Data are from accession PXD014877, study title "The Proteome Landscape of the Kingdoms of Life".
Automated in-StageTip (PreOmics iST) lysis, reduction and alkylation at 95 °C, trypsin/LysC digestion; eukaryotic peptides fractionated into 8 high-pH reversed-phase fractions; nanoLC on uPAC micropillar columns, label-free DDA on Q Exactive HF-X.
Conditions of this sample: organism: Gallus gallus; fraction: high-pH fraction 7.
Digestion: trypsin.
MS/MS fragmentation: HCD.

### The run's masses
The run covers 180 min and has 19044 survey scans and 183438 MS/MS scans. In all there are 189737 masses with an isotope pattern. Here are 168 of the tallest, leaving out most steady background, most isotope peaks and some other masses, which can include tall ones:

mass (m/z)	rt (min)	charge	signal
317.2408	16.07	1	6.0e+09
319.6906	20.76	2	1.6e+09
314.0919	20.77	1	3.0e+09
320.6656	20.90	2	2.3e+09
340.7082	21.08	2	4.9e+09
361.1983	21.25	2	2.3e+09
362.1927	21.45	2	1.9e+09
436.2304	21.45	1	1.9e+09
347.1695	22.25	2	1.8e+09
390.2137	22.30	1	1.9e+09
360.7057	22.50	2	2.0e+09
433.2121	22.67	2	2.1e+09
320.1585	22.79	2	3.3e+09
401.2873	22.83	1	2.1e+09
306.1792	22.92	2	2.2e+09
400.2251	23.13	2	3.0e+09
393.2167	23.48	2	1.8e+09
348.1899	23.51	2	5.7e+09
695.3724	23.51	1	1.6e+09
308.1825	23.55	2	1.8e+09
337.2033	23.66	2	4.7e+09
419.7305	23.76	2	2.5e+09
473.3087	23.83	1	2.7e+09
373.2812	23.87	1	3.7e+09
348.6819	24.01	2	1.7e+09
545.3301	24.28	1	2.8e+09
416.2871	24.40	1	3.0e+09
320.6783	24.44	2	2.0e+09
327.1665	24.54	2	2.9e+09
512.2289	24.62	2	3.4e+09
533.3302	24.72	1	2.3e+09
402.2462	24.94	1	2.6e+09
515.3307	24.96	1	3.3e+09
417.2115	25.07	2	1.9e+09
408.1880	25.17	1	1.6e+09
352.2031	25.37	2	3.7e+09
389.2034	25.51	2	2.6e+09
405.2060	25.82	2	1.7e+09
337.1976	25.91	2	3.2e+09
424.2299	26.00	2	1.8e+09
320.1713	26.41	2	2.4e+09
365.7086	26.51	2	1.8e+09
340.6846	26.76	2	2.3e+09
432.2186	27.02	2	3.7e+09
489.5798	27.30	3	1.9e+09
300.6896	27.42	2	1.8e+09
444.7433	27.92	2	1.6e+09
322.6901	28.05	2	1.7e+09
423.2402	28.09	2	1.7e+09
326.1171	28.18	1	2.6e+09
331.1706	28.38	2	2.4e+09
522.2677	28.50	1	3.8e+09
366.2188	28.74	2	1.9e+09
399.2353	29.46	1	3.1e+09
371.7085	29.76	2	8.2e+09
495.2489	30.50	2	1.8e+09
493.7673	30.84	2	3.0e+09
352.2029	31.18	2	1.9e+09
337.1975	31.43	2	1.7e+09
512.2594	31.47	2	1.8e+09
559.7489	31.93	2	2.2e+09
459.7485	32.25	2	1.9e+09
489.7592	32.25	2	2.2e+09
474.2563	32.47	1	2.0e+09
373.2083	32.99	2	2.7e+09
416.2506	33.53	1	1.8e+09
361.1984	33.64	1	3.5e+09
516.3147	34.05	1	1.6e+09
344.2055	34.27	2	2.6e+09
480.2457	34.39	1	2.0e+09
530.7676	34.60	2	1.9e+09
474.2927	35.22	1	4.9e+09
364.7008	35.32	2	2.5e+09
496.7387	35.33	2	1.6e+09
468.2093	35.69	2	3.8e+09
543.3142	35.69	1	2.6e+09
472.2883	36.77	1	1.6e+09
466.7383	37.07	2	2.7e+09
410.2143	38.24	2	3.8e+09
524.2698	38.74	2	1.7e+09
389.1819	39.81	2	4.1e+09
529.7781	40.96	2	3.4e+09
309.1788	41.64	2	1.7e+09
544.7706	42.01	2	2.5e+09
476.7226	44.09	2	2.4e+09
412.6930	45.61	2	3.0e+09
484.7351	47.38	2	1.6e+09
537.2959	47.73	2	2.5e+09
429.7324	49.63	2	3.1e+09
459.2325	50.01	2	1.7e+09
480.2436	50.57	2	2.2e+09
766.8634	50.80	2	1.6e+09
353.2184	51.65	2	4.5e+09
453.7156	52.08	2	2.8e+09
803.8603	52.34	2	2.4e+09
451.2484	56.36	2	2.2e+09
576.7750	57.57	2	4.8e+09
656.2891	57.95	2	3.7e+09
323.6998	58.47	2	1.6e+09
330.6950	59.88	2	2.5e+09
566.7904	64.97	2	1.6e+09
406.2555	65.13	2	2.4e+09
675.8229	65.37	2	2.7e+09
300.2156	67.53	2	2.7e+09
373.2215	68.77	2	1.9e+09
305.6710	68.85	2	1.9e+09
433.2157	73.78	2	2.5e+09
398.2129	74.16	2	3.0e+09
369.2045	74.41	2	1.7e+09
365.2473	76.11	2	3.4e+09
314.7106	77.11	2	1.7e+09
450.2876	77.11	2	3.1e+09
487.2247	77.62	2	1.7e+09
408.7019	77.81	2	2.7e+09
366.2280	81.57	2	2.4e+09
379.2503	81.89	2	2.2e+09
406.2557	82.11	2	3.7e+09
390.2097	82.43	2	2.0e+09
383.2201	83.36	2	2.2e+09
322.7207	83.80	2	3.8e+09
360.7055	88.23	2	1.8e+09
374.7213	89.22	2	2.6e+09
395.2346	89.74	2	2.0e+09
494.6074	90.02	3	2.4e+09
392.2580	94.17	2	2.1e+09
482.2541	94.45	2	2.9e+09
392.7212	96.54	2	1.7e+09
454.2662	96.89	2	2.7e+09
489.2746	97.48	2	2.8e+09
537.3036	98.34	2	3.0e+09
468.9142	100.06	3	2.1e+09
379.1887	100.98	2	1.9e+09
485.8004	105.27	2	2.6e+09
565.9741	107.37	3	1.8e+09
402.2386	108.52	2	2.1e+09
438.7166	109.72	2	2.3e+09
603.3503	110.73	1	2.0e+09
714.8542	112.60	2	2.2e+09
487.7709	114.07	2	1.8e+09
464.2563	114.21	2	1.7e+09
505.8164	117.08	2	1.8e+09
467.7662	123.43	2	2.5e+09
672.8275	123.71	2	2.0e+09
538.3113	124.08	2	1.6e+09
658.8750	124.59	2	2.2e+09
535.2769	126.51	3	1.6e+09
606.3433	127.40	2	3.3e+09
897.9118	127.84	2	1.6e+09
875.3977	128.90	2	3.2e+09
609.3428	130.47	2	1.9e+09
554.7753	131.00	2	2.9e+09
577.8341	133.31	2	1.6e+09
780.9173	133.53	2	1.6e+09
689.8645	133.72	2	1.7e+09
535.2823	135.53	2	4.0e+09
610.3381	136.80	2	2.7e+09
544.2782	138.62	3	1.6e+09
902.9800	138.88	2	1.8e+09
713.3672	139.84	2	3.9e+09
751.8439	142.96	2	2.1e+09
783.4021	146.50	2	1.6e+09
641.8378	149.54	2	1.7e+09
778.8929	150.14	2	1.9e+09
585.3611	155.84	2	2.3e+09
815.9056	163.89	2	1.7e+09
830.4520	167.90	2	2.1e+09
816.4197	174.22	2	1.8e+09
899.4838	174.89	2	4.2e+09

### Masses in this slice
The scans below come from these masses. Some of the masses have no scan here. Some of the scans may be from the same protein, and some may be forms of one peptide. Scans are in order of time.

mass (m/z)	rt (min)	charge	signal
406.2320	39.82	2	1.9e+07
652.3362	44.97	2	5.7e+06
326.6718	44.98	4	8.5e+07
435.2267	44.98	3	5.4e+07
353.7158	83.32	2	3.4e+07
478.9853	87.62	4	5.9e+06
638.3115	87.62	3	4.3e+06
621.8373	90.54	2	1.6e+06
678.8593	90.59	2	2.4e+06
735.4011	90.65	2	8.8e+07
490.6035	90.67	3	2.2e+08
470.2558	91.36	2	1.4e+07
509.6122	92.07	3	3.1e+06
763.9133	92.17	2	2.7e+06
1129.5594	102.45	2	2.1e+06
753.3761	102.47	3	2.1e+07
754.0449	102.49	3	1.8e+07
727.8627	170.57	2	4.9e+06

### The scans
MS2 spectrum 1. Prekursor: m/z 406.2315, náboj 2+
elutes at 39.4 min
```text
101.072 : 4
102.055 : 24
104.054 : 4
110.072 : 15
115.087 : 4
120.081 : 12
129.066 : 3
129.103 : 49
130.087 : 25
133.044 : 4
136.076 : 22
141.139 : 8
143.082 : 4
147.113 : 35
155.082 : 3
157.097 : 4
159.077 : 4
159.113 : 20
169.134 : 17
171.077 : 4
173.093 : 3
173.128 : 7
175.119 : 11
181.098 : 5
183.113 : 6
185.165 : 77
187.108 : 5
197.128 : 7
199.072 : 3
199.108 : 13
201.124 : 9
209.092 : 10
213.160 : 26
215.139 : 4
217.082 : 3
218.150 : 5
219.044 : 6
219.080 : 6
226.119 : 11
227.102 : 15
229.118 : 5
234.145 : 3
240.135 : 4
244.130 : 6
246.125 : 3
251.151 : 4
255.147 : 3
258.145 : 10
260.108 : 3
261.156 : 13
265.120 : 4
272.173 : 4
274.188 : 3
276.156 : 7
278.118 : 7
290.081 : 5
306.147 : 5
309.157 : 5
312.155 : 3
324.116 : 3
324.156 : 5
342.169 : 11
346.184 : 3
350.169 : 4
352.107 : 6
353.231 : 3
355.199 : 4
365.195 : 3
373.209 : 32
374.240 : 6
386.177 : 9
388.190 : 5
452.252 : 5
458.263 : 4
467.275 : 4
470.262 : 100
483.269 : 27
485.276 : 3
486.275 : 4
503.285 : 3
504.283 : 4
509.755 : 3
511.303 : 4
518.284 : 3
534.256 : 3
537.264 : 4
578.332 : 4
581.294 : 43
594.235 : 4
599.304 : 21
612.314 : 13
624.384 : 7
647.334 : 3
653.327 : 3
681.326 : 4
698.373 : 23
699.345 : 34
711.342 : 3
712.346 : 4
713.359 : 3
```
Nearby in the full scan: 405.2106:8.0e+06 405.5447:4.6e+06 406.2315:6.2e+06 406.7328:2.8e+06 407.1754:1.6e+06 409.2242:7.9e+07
Ion assignments: 147.11 is y1; 276.16 is y2; 373.21 is y3; 470.26 is y4; 599.30 is y5; 698.37 is y6; 213.16 is b2; 129.10 is y1-H2O; 130.09 is y1-NH3; 258.15 is y2-H2O; 355.20 is y3-H2O; 452.25 is y4-H2O; 581.29 is y5-H2O; 647.33 is b6-H2O; 185.17 is a2; 199.11 is int EP-CO; 201.12 is int VE-CO; 209.09 is int EP-H2O; 227.10 is int EP; 229.12 is int VE; 306.15 is int EPP-H2O; 324.16 is int EPP; 102.06 is imm. E
Suggested sequence: IVEPPEK
Probability: 95%
From: Zinc finger HIT domain-containing protein 3 (ZNHIT3, A0A8V1AGE7)

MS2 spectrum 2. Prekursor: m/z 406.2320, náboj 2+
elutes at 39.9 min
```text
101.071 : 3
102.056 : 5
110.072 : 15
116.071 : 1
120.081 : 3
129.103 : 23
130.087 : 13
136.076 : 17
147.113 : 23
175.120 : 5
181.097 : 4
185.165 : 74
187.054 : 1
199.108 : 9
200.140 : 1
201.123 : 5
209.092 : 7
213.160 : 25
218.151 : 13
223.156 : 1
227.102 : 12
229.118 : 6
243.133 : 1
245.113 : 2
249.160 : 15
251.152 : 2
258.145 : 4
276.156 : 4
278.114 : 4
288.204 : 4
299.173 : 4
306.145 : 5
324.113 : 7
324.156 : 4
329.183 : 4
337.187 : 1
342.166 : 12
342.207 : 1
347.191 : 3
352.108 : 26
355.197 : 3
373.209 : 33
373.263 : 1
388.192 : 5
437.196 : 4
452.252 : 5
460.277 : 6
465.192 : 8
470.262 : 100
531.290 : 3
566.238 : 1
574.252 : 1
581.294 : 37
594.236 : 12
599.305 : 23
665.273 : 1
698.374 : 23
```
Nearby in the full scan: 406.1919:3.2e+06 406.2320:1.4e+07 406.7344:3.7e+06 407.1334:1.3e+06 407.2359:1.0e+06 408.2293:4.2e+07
The same precursor as scan 1. The peaks in common include scan 1's b2, y1, y2, y3, y4, y5 and y6.
Ion assignments: 147.11 is y1; 276.16 is y2; 373.21 is y3; 470.26 is y4; 599.31 is y5; 698.37 is y6; 213.16 is b2; 342.21 is b3; 129.10 is y1-H2O; 130.09 is y1-NH3; 258.15 is y2-H2O; 355.20 is y3-H2O; 452.25 is y4-H2O; 581.29 is y5-H2O; 185.17 is a2; 199.11 is int EP-CO; 201.12 is int VE-CO; 209.09 is int EP-H2O; 227.10 is int EP; 229.12 is int VE; 306.15 is int EPP-H2O; 324.16 is int EPP; 102.06 is imm. E
Suggested sequence: IVEPPEK
Probability: 95%
From: Zinc finger HIT domain-containing protein 3 (ZNHIT3, A0A8V1AGE7)

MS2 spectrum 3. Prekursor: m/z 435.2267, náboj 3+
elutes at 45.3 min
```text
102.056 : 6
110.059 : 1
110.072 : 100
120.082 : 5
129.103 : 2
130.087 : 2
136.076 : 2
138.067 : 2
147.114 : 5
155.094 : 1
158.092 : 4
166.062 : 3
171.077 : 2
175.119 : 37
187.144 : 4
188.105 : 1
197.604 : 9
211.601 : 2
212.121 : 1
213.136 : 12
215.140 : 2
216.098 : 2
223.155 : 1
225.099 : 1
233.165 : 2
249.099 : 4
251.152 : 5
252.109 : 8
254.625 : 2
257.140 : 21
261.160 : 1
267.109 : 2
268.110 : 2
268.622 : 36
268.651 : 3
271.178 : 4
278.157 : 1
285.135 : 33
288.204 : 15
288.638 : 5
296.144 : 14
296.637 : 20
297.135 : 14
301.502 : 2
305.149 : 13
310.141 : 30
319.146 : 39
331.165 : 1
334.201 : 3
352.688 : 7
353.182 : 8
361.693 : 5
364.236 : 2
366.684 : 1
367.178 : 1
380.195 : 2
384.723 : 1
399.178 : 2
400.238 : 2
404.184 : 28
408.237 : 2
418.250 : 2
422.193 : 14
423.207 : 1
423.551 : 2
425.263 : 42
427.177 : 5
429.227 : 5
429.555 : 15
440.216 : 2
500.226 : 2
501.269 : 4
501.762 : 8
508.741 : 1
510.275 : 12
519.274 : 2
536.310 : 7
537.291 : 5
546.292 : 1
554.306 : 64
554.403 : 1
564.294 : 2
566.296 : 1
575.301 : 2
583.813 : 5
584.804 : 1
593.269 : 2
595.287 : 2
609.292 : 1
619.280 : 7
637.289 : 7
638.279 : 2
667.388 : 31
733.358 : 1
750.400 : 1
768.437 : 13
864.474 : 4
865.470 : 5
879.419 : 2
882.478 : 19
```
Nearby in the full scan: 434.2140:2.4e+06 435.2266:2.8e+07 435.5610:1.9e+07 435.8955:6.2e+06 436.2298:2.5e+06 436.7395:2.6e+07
Ion assignments: 175.12 is y1; 288.20 is y2; 425.26 is y3; 213.14 is y3^2+; 554.31 is y4; 667.39 is y5; 334.20 is y5^2+; 768.44 is y6; 384.72 is y6^2+; 882.48 is y7; 510.28 is y8^2+; 583.81 is y9^2+; 285.14 is b2; 422.19 is b3; 211.60 is b3^2+; 268.62 is b4^2+; 637.29 is b5; 319.15 is b5^2+; 879.42 is b7; 440.22 is b7^2+; 508.74 is b8^2+; 158.09 is y1-NH3; 271.18 is y2-NH3; 408.24 is y3-NH3; 268.65 is y4-H2O^2+; 864.47 is y7-H2O; 501.27 is y8-H2O^2+; 501.76 is y8-NH3^2+; 575.30 is y9-NH3^2+; 404.18 is b3-H2O; 619.28 is b5-H2O; 310.14 is b5-H2O^2+; 366.68 is b6-H2O^2+; 367.18 is b6-NH3^2+; 500.23 is b8-NH3^2+; 257.14 is a2; 609.29 is a5; 429.23 is prec-H2O^3+; 429.56 is prec-NH3^3+; 187.14 is int TL-CO; 188.11 is int NT-CO; 215.14 is int TL; 216.10 is int NT; 223.16 is int HL-CO; 249.10 is int EH-H2O; 251.15 is int HL; 252.11 is int HN; 267.11 is int EH; 380.20 is int LEH; 399.18 is int FHN; 102.06 is imm. E; 110.07 is imm. H; 120.08 is imm. F
Suggested sequence: HFHNTLEHLR
Probability: 99%
From: Vacuolar protein sorting-associated protein 35 (VPS35, A0A8V0ZWE2)

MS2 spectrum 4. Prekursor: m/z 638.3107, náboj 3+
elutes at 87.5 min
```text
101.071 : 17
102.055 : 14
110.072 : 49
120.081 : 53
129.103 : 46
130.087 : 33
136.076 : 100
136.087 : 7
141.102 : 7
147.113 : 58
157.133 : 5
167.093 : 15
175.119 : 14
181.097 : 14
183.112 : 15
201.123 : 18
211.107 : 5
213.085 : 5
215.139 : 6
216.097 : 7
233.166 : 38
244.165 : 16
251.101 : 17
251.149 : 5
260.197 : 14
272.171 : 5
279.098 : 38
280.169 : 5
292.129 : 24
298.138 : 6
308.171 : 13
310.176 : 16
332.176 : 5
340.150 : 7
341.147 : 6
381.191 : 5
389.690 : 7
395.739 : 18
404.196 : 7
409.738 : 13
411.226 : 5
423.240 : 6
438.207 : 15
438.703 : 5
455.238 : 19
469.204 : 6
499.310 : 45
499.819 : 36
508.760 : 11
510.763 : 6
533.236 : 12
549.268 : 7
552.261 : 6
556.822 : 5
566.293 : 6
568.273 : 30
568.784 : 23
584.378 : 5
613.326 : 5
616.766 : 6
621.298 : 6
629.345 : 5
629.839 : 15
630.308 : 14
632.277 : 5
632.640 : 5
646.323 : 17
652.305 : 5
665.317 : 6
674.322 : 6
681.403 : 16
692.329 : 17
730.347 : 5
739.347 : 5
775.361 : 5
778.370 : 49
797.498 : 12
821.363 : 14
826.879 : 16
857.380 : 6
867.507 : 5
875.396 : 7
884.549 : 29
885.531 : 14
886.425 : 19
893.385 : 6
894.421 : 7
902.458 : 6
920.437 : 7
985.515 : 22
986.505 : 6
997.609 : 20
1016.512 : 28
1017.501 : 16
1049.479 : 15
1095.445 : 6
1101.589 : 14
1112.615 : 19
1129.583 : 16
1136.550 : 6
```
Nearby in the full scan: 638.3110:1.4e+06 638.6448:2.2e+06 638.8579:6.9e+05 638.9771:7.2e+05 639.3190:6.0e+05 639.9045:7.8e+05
Ion assignments: 147.11 is y1; 310.18 is y2; 566.29 is y4; 778.37 is y6; 389.69 is y6^2+; 893.39 is y7; 1095.45 is y9; 616.77 is y10^2+; 826.88 is y13^2+; 455.24 is b3; 681.40 is b5; 409.74 is b6^2+; 510.76 is b8^2+; 568.27 is b9^2+; 674.32 is b11^2+; 129.10 is y1-H2O; 130.09 is y1-NH3; 211.11 is y3-NH3^2+; 549.27 is y4-NH3; 875.40 is y7-H2O; 665.32 is b11-H2O^2+; 233.17 is a2; 632.64 is prec-NH3^3+; 341.15 is int PDQ; 469.20 is int PDQQ; 101.07 is imm. Q; 110.07 is imm. H; 120.08 is imm. F; 136.08 is imm. Y
Suggested sequence: FIH[Carbamidomethyl]LLHSDDPDQQYK
Probability: 85%
From: Vacuolar protein sorting-associated protein 35 (VPS35, A0A8V0ZWE2)

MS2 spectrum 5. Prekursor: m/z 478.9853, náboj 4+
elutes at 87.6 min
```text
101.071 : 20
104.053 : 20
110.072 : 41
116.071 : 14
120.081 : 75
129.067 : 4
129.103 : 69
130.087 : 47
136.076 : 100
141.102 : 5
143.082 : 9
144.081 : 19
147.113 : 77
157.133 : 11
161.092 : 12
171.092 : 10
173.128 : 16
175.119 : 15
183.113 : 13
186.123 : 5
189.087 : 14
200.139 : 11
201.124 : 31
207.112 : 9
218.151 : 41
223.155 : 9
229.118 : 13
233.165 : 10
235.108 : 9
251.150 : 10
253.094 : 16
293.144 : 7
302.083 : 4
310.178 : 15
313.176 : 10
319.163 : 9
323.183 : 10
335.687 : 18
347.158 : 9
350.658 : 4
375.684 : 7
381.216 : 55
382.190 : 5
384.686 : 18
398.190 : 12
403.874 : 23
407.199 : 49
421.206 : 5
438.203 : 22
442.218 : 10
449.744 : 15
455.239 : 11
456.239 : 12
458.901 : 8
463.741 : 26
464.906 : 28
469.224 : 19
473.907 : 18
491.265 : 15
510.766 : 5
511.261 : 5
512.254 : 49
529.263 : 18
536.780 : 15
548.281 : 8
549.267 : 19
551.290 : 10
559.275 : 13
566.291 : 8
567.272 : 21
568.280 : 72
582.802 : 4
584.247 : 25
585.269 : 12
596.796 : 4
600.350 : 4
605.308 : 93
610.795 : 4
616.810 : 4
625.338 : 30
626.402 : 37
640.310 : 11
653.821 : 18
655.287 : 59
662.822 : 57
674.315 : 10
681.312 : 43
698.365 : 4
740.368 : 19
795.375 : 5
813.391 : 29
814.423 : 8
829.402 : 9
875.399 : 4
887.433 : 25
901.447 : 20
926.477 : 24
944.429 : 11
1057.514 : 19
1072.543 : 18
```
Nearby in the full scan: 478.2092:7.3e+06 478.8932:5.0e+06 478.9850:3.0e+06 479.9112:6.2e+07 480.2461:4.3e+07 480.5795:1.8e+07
Ion assignments: 147.11 is y1; 310.18 is y2; 566.29 is y4; 681.31 is y5; 442.22 is y14^4+; 455.24 is b3; 510.77 is b8^2+; 568.28 is b9^2+; 616.81 is b10^2+; 674.32 is b11^2+; 129.10 is y1-H2O; 130.09 is y1-NH3; 293.14 is y2-NH3; 421.21 is y3-NH3; 548.28 is y4-H2O; 549.27 is y4-NH3; 875.40 is y7-H2O; 438.20 is y7-H2O^2+; 559.28 is b9-H2O^2+; 233.17 is a2; 101.07 is imm. Q; 110.07 is imm. H; 120.08 is imm. F; 136.08 is imm. Y
Suggested sequence: FIH[Carbamidomethyl]LLHSDDPDQQYK
Probability: 45%
Other candidates: [Carbamidomethyl]-FIHLLHSDDPDQQYK, 20%; FIHLLH[Carbamidomethyl]SDDPDQQYK, 5%
The fragments leave the site open.
From: Vacuolar protein sorting-associated protein 35 (VPS35, A0A8V0ZWE2), if the peptide is right

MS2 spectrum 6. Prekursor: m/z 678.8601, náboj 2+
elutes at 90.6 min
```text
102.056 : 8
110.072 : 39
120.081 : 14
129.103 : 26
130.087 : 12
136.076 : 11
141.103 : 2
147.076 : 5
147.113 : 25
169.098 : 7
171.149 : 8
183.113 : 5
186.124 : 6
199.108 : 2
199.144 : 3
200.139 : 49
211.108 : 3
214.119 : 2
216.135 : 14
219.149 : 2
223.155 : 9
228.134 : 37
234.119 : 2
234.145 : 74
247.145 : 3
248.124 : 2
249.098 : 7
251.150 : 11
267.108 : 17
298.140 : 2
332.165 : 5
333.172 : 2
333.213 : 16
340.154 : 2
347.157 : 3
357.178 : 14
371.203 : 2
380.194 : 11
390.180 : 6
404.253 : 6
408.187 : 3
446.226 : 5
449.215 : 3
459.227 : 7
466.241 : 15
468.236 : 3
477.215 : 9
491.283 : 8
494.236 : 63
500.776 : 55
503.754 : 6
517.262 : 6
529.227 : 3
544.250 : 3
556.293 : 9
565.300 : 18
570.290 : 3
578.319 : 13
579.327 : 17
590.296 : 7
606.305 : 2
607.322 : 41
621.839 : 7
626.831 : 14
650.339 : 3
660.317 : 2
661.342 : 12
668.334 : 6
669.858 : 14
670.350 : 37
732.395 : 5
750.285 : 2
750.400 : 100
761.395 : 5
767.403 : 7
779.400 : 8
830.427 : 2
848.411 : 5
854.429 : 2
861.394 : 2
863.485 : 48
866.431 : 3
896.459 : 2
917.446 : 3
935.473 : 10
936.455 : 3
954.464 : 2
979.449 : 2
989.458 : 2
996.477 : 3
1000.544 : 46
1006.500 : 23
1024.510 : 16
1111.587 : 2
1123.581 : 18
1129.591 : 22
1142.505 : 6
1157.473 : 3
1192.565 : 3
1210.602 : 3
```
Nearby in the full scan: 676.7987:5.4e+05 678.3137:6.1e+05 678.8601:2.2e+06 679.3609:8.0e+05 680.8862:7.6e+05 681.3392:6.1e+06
Ion assignments: 147.11 is y1; 234.15 is y2; 333.21 is y3; 404.25 is y4; 491.28 is y5; 578.32 is y6; 750.40 is y8; 863.49 is y9; 1000.54 is y10; 500.78 is y10^2+; 1129.59 is y11; 565.30 is y11^2+; 621.84 is y12^2+; 228.13 is b2; 357.18 is b3; 494.24 is b4; 607.32 is b5; 779.40 is b7; 866.43 is b8; 1024.51 is b10; 1123.58 is b11; 1210.60 is b12; 129.10 is y1-H2O; 130.09 is y1-NH3; 216.14 is y2-H2O; 732.40 is y8-H2O; 1111.59 is y11-H2O; 556.29 is y11-H2O^2+; 211.11 is b2-NH3; 340.15 is b3-NH3; 477.22 is b4-NH3; 590.30 is b5-NH3; 761.40 is b7-H2O; 936.46 is b9-NH3; 468.24 is b9-H2O^2+; 1006.50 is b10-H2O; 503.75 is b10-H2O^2+; 200.14 is a2; 466.24 is a4; 579.33 is a5; 669.86 is prec-H2O^2+; 670.35 is prec-NH3^2+; 223.16 is int HI-CO; 249.10 is int EH-H2O; 251.15 is int HI; 267.11 is int EH; 347.16 is int ATSS; 380.19 is int LEH; 102.06 is imm. E; 110.07 is imm. H
Suggested sequence: NLEHIATSSAVSK
Probability: 99%
From: Vacuolar protein sorting-associated protein 35 (VPS35, A0A8V0ZWE2)

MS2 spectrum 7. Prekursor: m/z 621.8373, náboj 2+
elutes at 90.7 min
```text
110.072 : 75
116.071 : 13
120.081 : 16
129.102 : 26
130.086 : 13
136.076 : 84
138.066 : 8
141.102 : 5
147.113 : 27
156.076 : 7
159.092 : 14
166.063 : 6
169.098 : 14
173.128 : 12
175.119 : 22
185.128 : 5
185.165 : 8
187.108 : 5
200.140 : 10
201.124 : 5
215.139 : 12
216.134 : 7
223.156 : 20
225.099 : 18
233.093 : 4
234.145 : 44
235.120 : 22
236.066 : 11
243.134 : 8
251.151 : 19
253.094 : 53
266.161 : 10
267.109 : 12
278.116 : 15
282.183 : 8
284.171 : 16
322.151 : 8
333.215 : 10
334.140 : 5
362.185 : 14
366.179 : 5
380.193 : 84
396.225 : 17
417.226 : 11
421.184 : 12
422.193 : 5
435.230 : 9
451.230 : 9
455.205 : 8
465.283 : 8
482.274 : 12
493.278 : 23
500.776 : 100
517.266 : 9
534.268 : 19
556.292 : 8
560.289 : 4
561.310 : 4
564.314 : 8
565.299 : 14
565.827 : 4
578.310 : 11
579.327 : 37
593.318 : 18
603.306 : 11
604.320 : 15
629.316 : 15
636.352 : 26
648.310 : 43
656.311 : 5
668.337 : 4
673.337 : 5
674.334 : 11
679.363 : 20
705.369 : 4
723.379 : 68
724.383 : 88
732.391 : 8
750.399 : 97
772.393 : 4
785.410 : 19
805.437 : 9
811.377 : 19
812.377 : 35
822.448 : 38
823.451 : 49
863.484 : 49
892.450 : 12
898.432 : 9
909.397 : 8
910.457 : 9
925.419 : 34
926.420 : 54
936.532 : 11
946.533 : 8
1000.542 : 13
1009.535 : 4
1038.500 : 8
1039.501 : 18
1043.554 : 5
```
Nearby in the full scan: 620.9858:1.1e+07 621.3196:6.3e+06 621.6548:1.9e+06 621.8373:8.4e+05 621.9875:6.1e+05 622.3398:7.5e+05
Relative to scan 6, this peptide measures about 114.05 Da lighter. Shared peaks include scan 6's y2, y3, y6, y8, y9, y10, y10^2+ and y11^2+. Moved by the same mass: scan 6's b3 to 243.13 (b2 here), b4 to 380.19 (b3 here), b5 to 493.28 (b4 here), b10 to 910.46 (b9 here), b11 to 1009.54 (b10 here).
Ion assignments: 147.11 is y1; 234.15 is y2; 333.22 is y3; 578.31 is y6; 679.36 is y7; 750.40 is y8; 863.48 is y9; 1000.54 is y10; 500.78 is y10^2+; 565.30 is y11^2+; 243.13 is b2; 380.19 is b3; 493.28 is b4; 564.31 is b5; 910.46 is b9; 1009.54 is b10; 129.10 is y1-H2O; 130.09 is y1-NH3; 216.13 is y2-H2O; 732.39 is y8-H2O; 556.29 is y11-H2O^2+; 362.19 is b3-H2O; 892.45 is b9-H2O; 215.14 is a2; 465.28 is a4; 451.23 is int EHIA; 110.07 is imm. H
Suggested sequence: LEHIATSSAVSK
Probability: 99%
From: Vacuolar protein sorting-associated protein 35 (VPS35, A0A8V0ZWE2)

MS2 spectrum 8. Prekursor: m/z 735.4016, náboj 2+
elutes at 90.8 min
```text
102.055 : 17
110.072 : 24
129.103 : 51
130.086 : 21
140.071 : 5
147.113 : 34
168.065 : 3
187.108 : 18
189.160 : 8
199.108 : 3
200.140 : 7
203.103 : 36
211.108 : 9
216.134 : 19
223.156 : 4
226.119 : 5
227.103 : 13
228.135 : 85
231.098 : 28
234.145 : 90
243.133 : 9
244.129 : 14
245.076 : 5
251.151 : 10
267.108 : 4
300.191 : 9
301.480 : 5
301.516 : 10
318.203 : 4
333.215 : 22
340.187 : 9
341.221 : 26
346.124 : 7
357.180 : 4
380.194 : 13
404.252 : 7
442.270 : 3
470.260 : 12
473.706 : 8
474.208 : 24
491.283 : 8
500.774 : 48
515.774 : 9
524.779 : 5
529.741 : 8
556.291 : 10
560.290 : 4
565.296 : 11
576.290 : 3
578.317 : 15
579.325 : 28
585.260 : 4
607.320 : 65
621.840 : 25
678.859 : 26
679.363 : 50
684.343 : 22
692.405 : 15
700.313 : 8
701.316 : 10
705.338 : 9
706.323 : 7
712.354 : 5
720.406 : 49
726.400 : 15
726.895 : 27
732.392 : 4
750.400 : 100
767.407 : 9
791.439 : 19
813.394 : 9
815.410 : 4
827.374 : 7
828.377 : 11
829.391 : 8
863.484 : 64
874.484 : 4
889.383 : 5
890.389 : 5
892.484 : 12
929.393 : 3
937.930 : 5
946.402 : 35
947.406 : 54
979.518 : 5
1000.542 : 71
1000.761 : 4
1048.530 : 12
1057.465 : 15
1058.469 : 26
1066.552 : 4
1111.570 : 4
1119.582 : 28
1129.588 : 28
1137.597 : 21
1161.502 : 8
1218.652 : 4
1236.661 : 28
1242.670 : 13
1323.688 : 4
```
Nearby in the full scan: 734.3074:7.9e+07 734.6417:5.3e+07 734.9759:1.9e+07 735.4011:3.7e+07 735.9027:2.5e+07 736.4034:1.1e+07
Relative to scan 6, the neutral mass is about 113.08 Da heavier. Recurring here: scan 6's y6, y8, y9, y10, y10^2+, y11, y11^2+ and y12^2+. Shifted by that mass: scan 6's b2 to 341.22 (b3 here), b3 to 470.26 (b4 here), b4 to 607.32 (b5 here), b5 to 720.41 (b6 here), b7 to 892.48 (b8 here).
Ion assignments: 147.11 is y1; 234.15 is y2; 333.22 is y3; 404.25 is y4; 491.28 is y5; 578.32 is y6; 679.36 is y7; 340.19 is y7^2+; 750.40 is y8; 863.48 is y9; 1000.54 is y10; 500.77 is y10^2+; 1129.59 is y11; 565.30 is y11^2+; 1242.67 is y12; 621.84 is y12^2+; 678.86 is y13^2+; 228.14 is b2; 341.22 is b3; 470.26 is b4; 607.32 is b5; 720.41 is b6; 791.44 is b7; 892.48 is b8; 979.52 is b9; 1066.55 is b10; 1137.60 is b11; 1236.66 is b12; 1323.69 is b13; 129.10 is y1-H2O; 130.09 is y1-NH3; 216.13 is y2-H2O; 732.39 is y8-H2O; 1111.57 is y11-H2O; 556.29 is y11-H2O^2+; 211.11 is b2-NH3; 874.48 is b8-H2O; 524.78 is b10-H2O^2+; 1119.58 is b11-H2O; 560.29 is b11-H2O^2+; 1218.65 is b12-H2O; 200.14 is a2; 442.27 is a4; 579.33 is a5; 692.41 is a6; 726.40 is prec-H2O^2+; 726.90 is prec-NH3^2+; 187.11 is int VS; 223.16 is int HI-CO; 243.13 is int LE; 251.15 is int HI; 267.11 is int EH; 357.18 is int NLE; 380.19 is int LEH; 102.06 is imm. E; 110.07 is imm. H
Suggested sequence: LNLEHIATSSAVSK
Probability: 99%
From: Vacuolar protein sorting-associated protein 35 (VPS35, A0A8V0ZWE2)

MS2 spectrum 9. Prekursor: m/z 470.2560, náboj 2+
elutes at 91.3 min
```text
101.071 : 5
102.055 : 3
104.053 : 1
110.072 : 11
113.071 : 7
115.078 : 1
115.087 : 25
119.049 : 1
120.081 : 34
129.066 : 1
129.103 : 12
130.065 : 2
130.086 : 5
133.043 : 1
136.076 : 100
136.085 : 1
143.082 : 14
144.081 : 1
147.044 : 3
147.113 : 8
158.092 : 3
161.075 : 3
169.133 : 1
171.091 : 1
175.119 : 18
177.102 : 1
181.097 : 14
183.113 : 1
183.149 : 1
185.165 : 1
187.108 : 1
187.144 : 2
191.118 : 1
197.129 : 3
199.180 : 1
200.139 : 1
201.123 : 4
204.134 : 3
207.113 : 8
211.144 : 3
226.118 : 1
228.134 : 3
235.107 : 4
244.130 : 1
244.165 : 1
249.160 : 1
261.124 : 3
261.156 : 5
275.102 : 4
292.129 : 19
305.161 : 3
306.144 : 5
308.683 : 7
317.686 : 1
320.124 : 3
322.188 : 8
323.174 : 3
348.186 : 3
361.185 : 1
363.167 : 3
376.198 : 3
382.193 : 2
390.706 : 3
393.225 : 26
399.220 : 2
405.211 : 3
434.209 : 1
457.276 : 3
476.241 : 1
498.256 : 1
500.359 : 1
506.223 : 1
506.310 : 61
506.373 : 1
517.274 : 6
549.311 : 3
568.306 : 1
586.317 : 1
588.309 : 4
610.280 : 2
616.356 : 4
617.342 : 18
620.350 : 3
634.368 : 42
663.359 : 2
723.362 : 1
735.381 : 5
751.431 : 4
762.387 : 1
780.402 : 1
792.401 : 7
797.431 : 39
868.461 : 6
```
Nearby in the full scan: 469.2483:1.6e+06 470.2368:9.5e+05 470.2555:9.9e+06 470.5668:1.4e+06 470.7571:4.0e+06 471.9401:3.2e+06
Ion assignments: 175.12 is y1; 322.19 is y2; 393.23 is y3; 506.31 is y4; 634.37 is y5; 317.69 is y5^2+; 797.43 is y6; 399.22 is y6^2+; 868.46 is y7; 143.08 is b2; 306.14 is b3; 434.21 is b4; 158.09 is y1-NH3; 305.16 is y2-NH3; 376.20 is y3-NH3; 617.34 is y5-NH3; 780.40 is y6-NH3; 390.71 is y6-NH3^2+; 115.09 is a2; 207.11 is int AY-CO; 235.11 is int AY; 292.13 is int YQ; 363.17 is int AYQ; 405.21 is int YQL; 101.07 is imm. Q; 120.08 is imm. F; 136.08 is imm. Y
Suggested sequence: AAYQLAFR
Probability: 99%
From: Vacuolar protein sorting-associated protein 35 (VPS35, A0A8V0ZWE2)

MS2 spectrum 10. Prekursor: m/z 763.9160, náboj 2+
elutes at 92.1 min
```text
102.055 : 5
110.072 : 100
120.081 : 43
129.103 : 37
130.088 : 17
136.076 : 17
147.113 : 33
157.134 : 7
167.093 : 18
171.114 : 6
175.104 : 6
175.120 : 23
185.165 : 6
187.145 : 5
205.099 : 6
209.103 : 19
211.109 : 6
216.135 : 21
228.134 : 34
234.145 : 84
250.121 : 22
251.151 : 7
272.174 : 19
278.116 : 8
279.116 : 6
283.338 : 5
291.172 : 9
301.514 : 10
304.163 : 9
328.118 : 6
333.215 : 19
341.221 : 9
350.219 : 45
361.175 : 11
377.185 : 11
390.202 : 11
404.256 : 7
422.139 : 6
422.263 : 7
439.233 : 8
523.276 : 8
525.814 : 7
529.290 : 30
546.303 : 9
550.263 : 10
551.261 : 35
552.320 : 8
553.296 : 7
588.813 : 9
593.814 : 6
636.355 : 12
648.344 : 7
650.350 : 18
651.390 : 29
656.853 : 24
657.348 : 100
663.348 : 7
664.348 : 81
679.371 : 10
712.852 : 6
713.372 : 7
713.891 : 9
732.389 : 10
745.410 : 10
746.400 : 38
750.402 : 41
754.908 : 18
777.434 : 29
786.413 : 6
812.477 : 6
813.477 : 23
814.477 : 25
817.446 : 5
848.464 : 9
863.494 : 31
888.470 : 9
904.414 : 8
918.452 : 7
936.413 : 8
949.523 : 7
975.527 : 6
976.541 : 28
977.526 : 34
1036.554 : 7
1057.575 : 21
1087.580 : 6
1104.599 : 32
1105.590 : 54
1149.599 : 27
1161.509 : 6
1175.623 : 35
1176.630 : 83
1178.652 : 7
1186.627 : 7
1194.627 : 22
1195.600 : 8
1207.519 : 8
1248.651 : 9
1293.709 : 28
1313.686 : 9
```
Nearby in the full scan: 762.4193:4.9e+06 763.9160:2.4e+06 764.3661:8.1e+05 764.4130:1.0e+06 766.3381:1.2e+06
Compared with scan 8, the neutral mass is about 57.03 Da heavier. The peaks in common include that scan's b3, y1, y2, y3, y4, y7, y8 and y9. Shifted by that mass: scan 8's b5 to 664.35, b6 to 777.43, b7 to 848.46, b8 to 949.52, b9 to 1036.55.
Ion assignments: 147.11 is y1; 234.15 is y2; 333.22 is y3; 404.26 is y4; 679.37 is y7; 750.40 is y8; 863.49 is y9; 1057.58 is y10; 529.29 is y10^2+; 1186.63 is y11; 593.81 is y11^2+; 650.35 is y12^2+; 228.13 is b2; 341.22 is b3; 664.35 is b5; 777.43 is b6; 848.46 is b7; 949.52 is b8; 1036.55 is b9; 1194.63 is b11; 1293.71 is b12; 129.10 is y1-H2O; 130.09 is y1-NH3; 216.14 is y2-H2O; 732.39 is y8-H2O; 211.11 is b2-NH3; 1105.59 is b10-H2O; 553.30 is b10-H2O^2+; 1176.63 is b11-H2O; 588.81 is b11-H2O^2+; 636.36 is a5; 754.91 is prec-H2O^2+; 551.26 is int NLEH[Carbamidomethyl]; 102.06 is imm. E; 110.07 is imm. H
Suggested sequence: LNLEH[Carbamidomethyl]IATSSAVSK
Probability: 75%
From: Vacuolar protein sorting-associated protein 35 (VPS35, A0A8V0ZWE2), if the peptide is right

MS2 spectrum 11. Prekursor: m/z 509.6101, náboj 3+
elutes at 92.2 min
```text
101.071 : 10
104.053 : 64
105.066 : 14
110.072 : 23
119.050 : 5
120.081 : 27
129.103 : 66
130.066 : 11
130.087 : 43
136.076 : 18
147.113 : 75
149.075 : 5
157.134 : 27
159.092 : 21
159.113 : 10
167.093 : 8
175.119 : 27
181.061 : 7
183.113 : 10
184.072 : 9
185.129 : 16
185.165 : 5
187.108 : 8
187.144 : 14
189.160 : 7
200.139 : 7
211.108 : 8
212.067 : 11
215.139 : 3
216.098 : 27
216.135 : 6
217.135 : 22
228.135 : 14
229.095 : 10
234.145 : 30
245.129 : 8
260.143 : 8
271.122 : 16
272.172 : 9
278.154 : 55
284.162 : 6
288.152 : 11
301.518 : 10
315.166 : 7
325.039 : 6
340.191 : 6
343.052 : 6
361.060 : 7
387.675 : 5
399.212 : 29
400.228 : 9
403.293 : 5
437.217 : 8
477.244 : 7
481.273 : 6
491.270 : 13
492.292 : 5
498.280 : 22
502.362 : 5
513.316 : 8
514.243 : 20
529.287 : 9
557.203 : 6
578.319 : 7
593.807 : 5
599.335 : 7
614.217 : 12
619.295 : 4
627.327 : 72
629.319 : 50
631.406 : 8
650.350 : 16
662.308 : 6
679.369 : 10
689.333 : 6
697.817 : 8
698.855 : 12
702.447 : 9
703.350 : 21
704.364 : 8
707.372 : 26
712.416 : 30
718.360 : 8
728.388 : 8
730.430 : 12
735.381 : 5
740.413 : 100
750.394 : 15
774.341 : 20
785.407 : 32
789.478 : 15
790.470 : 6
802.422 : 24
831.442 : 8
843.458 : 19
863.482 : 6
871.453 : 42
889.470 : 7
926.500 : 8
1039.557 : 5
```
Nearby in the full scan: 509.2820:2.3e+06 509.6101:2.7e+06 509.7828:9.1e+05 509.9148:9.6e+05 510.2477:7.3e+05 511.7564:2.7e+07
Compared with scan 8, this peptide measures about 57.02 Da heavier. Shared peaks include scan 8's b2, y1, y2, y6, y7, y8 and y9. Shifted by that mass, divided by the ion's charge: that scan's y10^2+ to 529.29, y11^2+ to 593.81, y12^2+ to 650.35, y13^2+ to 707.37.
Ion assignments: 147.11 is y1; 234.15 is y2; 578.32 is y6; 679.37 is y7; 750.39 is y8; 863.48 is y9; 529.29 is y10^2+; 593.81 is y11^2+; 650.35 is y12^2+; 707.37 is y13^2+; 228.14 is b2; 129.10 is y1-H2O; 130.09 is y1-NH3; 216.14 is y2-H2O; 1039.56 is y10-H2O; 698.86 is y13-NH3^2+; 211.11 is b2-NH3; 831.44 is b7-NH3; 200.14 is a2; 437.22 is int LEH[Carbamidomethyl]; 110.07 is imm. H
Suggested sequence: LNLEH[Carbamidomethyl]IATSSAVSK
Probability: 90%
From: Vacuolar protein sorting-associated protein 35 (VPS35, A0A8V0ZWE2)

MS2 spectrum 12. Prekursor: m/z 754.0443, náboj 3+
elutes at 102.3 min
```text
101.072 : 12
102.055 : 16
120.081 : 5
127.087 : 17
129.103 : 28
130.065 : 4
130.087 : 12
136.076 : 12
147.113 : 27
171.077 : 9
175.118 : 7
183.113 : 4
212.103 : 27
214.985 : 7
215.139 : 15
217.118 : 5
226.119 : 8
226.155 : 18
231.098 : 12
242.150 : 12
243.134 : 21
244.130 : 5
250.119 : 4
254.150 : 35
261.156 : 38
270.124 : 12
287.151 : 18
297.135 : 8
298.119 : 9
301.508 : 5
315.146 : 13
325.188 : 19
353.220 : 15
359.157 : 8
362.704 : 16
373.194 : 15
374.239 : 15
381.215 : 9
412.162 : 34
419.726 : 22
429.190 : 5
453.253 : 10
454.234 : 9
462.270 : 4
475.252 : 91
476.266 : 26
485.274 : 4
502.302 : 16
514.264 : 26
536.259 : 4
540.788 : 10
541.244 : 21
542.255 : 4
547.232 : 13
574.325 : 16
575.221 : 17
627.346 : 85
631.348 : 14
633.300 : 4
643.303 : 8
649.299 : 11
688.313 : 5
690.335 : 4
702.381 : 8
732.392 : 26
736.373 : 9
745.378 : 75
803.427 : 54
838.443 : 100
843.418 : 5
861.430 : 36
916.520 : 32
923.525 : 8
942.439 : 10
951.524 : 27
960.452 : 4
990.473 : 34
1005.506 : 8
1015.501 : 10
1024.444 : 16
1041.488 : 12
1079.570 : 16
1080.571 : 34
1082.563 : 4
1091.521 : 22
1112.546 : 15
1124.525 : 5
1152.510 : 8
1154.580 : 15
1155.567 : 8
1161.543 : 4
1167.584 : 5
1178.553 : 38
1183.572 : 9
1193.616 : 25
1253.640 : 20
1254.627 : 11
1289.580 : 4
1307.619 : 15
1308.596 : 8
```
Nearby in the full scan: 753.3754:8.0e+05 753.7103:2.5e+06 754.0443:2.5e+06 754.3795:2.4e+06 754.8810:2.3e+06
Ion assignments: 147.11 is y1; 261.16 is y2; 374.24 is y3; 502.30 is y4; 631.35 is y5; 732.39 is y6; 861.43 is y7; 990.47 is y8; 1091.52 is y9; 1178.55 is y10; 514.26 is b4; 627.35 is b5; 362.70 is b6^2+; 838.44 is b7; 419.73 is b7^2+; 951.52 is b8; 476.27 is b8^2+; 1080.57 is b9; 540.79 is b9^2+; 129.10 is y1-H2O; 130.09 is y1-NH3; 244.13 is y2-NH3; 485.27 is y4-NH3; 843.42 is y7-H2O; 1289.58 is y11-H2O; 127.09 is b2-NH3^2+; 923.53 is a8; 325.19 is int LPN; 359.16 is int TEQ; 454.23 is int PNLE; 101.07 is imm. Q; 102.06 is imm. E
Suggested sequence: IREDLPNLESTEETEQINK selected as M+2
Probability: 99%
From: Vacuolar protein sorting-associated protein 35 (VPS35, A0A8V0ZWE2)

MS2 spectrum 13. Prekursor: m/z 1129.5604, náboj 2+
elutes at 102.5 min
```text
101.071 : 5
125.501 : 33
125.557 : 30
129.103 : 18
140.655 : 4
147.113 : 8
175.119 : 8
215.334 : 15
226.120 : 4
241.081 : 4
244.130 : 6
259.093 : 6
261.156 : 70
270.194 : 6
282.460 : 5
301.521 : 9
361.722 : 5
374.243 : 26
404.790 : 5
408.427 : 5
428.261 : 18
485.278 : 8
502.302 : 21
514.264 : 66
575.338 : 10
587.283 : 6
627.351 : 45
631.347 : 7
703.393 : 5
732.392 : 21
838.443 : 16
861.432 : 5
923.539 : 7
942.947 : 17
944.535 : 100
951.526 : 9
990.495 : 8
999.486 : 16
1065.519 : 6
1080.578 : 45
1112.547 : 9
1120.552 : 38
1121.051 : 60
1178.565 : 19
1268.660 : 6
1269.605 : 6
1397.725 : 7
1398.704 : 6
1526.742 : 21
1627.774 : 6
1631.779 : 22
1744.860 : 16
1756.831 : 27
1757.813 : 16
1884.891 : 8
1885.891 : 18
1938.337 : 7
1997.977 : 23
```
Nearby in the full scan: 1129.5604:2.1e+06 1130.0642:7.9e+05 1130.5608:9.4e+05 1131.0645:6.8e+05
Ion assignments: 147.11 is y1; 261.16 is y2; 374.24 is y3; 502.30 is y4; 631.35 is y5; 732.39 is y6; 861.43 is y7; 1178.57 is y10; 1631.78 is y14; 1744.86 is y15; 270.19 is b2; 514.26 is b4; 627.35 is b5; 838.44 is b7; 951.53 is b8; 1080.58 is b9; 1268.66 is b11; 1526.74 is b13; 1627.77 is b14; 1756.83 is b15; 1884.89 is b16; 942.95 is b16^2+; 1997.98 is b17; 999.49 is b17^2+; 129.10 is y1-H2O; 244.13 is y2-NH3; 485.28 is y4-NH3; 990.50 is b17-H2O^2+; 923.54 is a8; 1120.55 is prec-H2O^2+; 1121.05 is prec-NH3^2+; 241.08 is int EE-H2O; 259.09 is int EE; 101.07 is imm. Q
Suggested sequence: IREDLPNLESTEETEQINK
Probability: 99%
From: Vacuolar protein sorting-associated protein 35 (VPS35, A0A8V0ZWE2)

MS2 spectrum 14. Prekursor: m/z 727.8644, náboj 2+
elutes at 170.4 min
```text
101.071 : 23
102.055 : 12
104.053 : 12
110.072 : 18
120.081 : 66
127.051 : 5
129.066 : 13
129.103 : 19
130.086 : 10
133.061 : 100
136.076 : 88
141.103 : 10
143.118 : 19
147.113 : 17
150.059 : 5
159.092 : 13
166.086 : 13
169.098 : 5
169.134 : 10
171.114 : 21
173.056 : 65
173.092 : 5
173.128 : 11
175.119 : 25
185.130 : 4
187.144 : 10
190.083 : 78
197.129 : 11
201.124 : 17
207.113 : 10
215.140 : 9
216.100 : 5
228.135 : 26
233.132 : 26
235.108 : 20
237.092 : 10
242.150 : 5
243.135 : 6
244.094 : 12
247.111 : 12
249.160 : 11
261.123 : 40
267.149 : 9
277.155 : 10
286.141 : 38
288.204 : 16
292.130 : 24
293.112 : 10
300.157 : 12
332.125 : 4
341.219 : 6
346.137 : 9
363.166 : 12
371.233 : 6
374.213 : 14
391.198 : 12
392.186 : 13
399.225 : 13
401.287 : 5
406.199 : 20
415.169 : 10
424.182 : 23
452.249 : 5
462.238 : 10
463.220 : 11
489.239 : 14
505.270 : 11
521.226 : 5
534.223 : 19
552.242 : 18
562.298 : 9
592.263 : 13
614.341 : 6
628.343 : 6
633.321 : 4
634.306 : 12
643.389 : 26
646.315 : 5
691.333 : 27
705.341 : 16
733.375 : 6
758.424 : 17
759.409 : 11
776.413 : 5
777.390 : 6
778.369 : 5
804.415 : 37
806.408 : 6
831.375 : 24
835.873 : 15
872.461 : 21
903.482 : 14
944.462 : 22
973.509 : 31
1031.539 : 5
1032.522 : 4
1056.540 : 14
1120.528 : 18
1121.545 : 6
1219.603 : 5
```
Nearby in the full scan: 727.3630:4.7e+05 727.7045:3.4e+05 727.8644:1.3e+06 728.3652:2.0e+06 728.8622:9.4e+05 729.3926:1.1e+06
Ion assignments: 133.06 is y1; 190.08 is y2; 261.12 is y3; 424.18 is y4; 552.24 is y5; 171.11 is b2; 286.14 is b3; 399.23 is b4; 562.30 is b5; 691.33 is b6; 804.42 is b7; 903.48 is b8; 1031.54 is b9; 173.06 is y2-NH3; 244.09 is y3-NH3; 143.12 is a2; 371.23 is a4; 292.13 is int YAG; 300.16 is int ADL; 341.22 is int LVQ; 363.17 is int QYA; 391.20 is int VQY; 406.20 is int LYE; 462.24 is int VQYA; 463.22 is int ADLY; 505.27 is int YELV; 521.23 is int DLYE; 101.07 is imm. Q; 102.06 is imm. E; 136.08 is imm. Y
Suggested sequence: VADLYELVQYAGN
Probability: 99%
From: Vacuolar protein sorting-associated protein 35 (VPS35, A0A8V0ZWE2)

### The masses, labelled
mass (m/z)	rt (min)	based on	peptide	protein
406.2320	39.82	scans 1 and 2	IVEPPEK	ZNHIT3
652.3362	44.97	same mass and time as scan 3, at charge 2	HFHNTLEHLR	VPS35
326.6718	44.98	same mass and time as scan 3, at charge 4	HFHNTLEHLR	VPS35
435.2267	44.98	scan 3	HFHNTLEHLR	VPS35
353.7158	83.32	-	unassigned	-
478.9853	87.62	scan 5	FIH[Carbamidomethyl]LLHSDDPDQQYK (only a guess)	VPS35, if the peptide is right
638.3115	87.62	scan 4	FIH[Carbamidomethyl]LLHSDDPDQQYK	VPS35
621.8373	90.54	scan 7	LEHIATSSAVSK	VPS35
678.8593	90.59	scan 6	NLEHIATSSAVSK	VPS35
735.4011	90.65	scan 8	LNLEHIATSSAVSK	VPS35
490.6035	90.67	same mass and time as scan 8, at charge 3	LNLEHIATSSAVSK	VPS35
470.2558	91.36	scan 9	AAYQLAFR	VPS35
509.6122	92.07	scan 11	LNLEH[Carbamidomethyl]IATSSAVSK	VPS35
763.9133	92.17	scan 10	LNLEH[Carbamidomethyl]IATSSAVSK (uncertain)	VPS35, if the peptide is right
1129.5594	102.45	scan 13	IREDLPNLESTEETEQINK	VPS35
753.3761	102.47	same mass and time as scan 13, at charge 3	IREDLPNLESTEETEQINK	VPS35
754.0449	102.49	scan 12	IREDLPNLESTEETEQINK selected as M+2	VPS35
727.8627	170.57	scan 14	VADLYELVQYAGN	VPS35

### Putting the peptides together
- Scans 3, 4, 6, 7, 8, 9, 11, 12, 13 and 14: 8 peptides of Vacuolar protein sorting-associated protein 35 (VPS35, A0A8V0ZWE2). These scans cover residues 91-103, 383-396, 494-508, 535-542 and 750-778 of its 799 residues. Scans 5 and 10 may belong here too.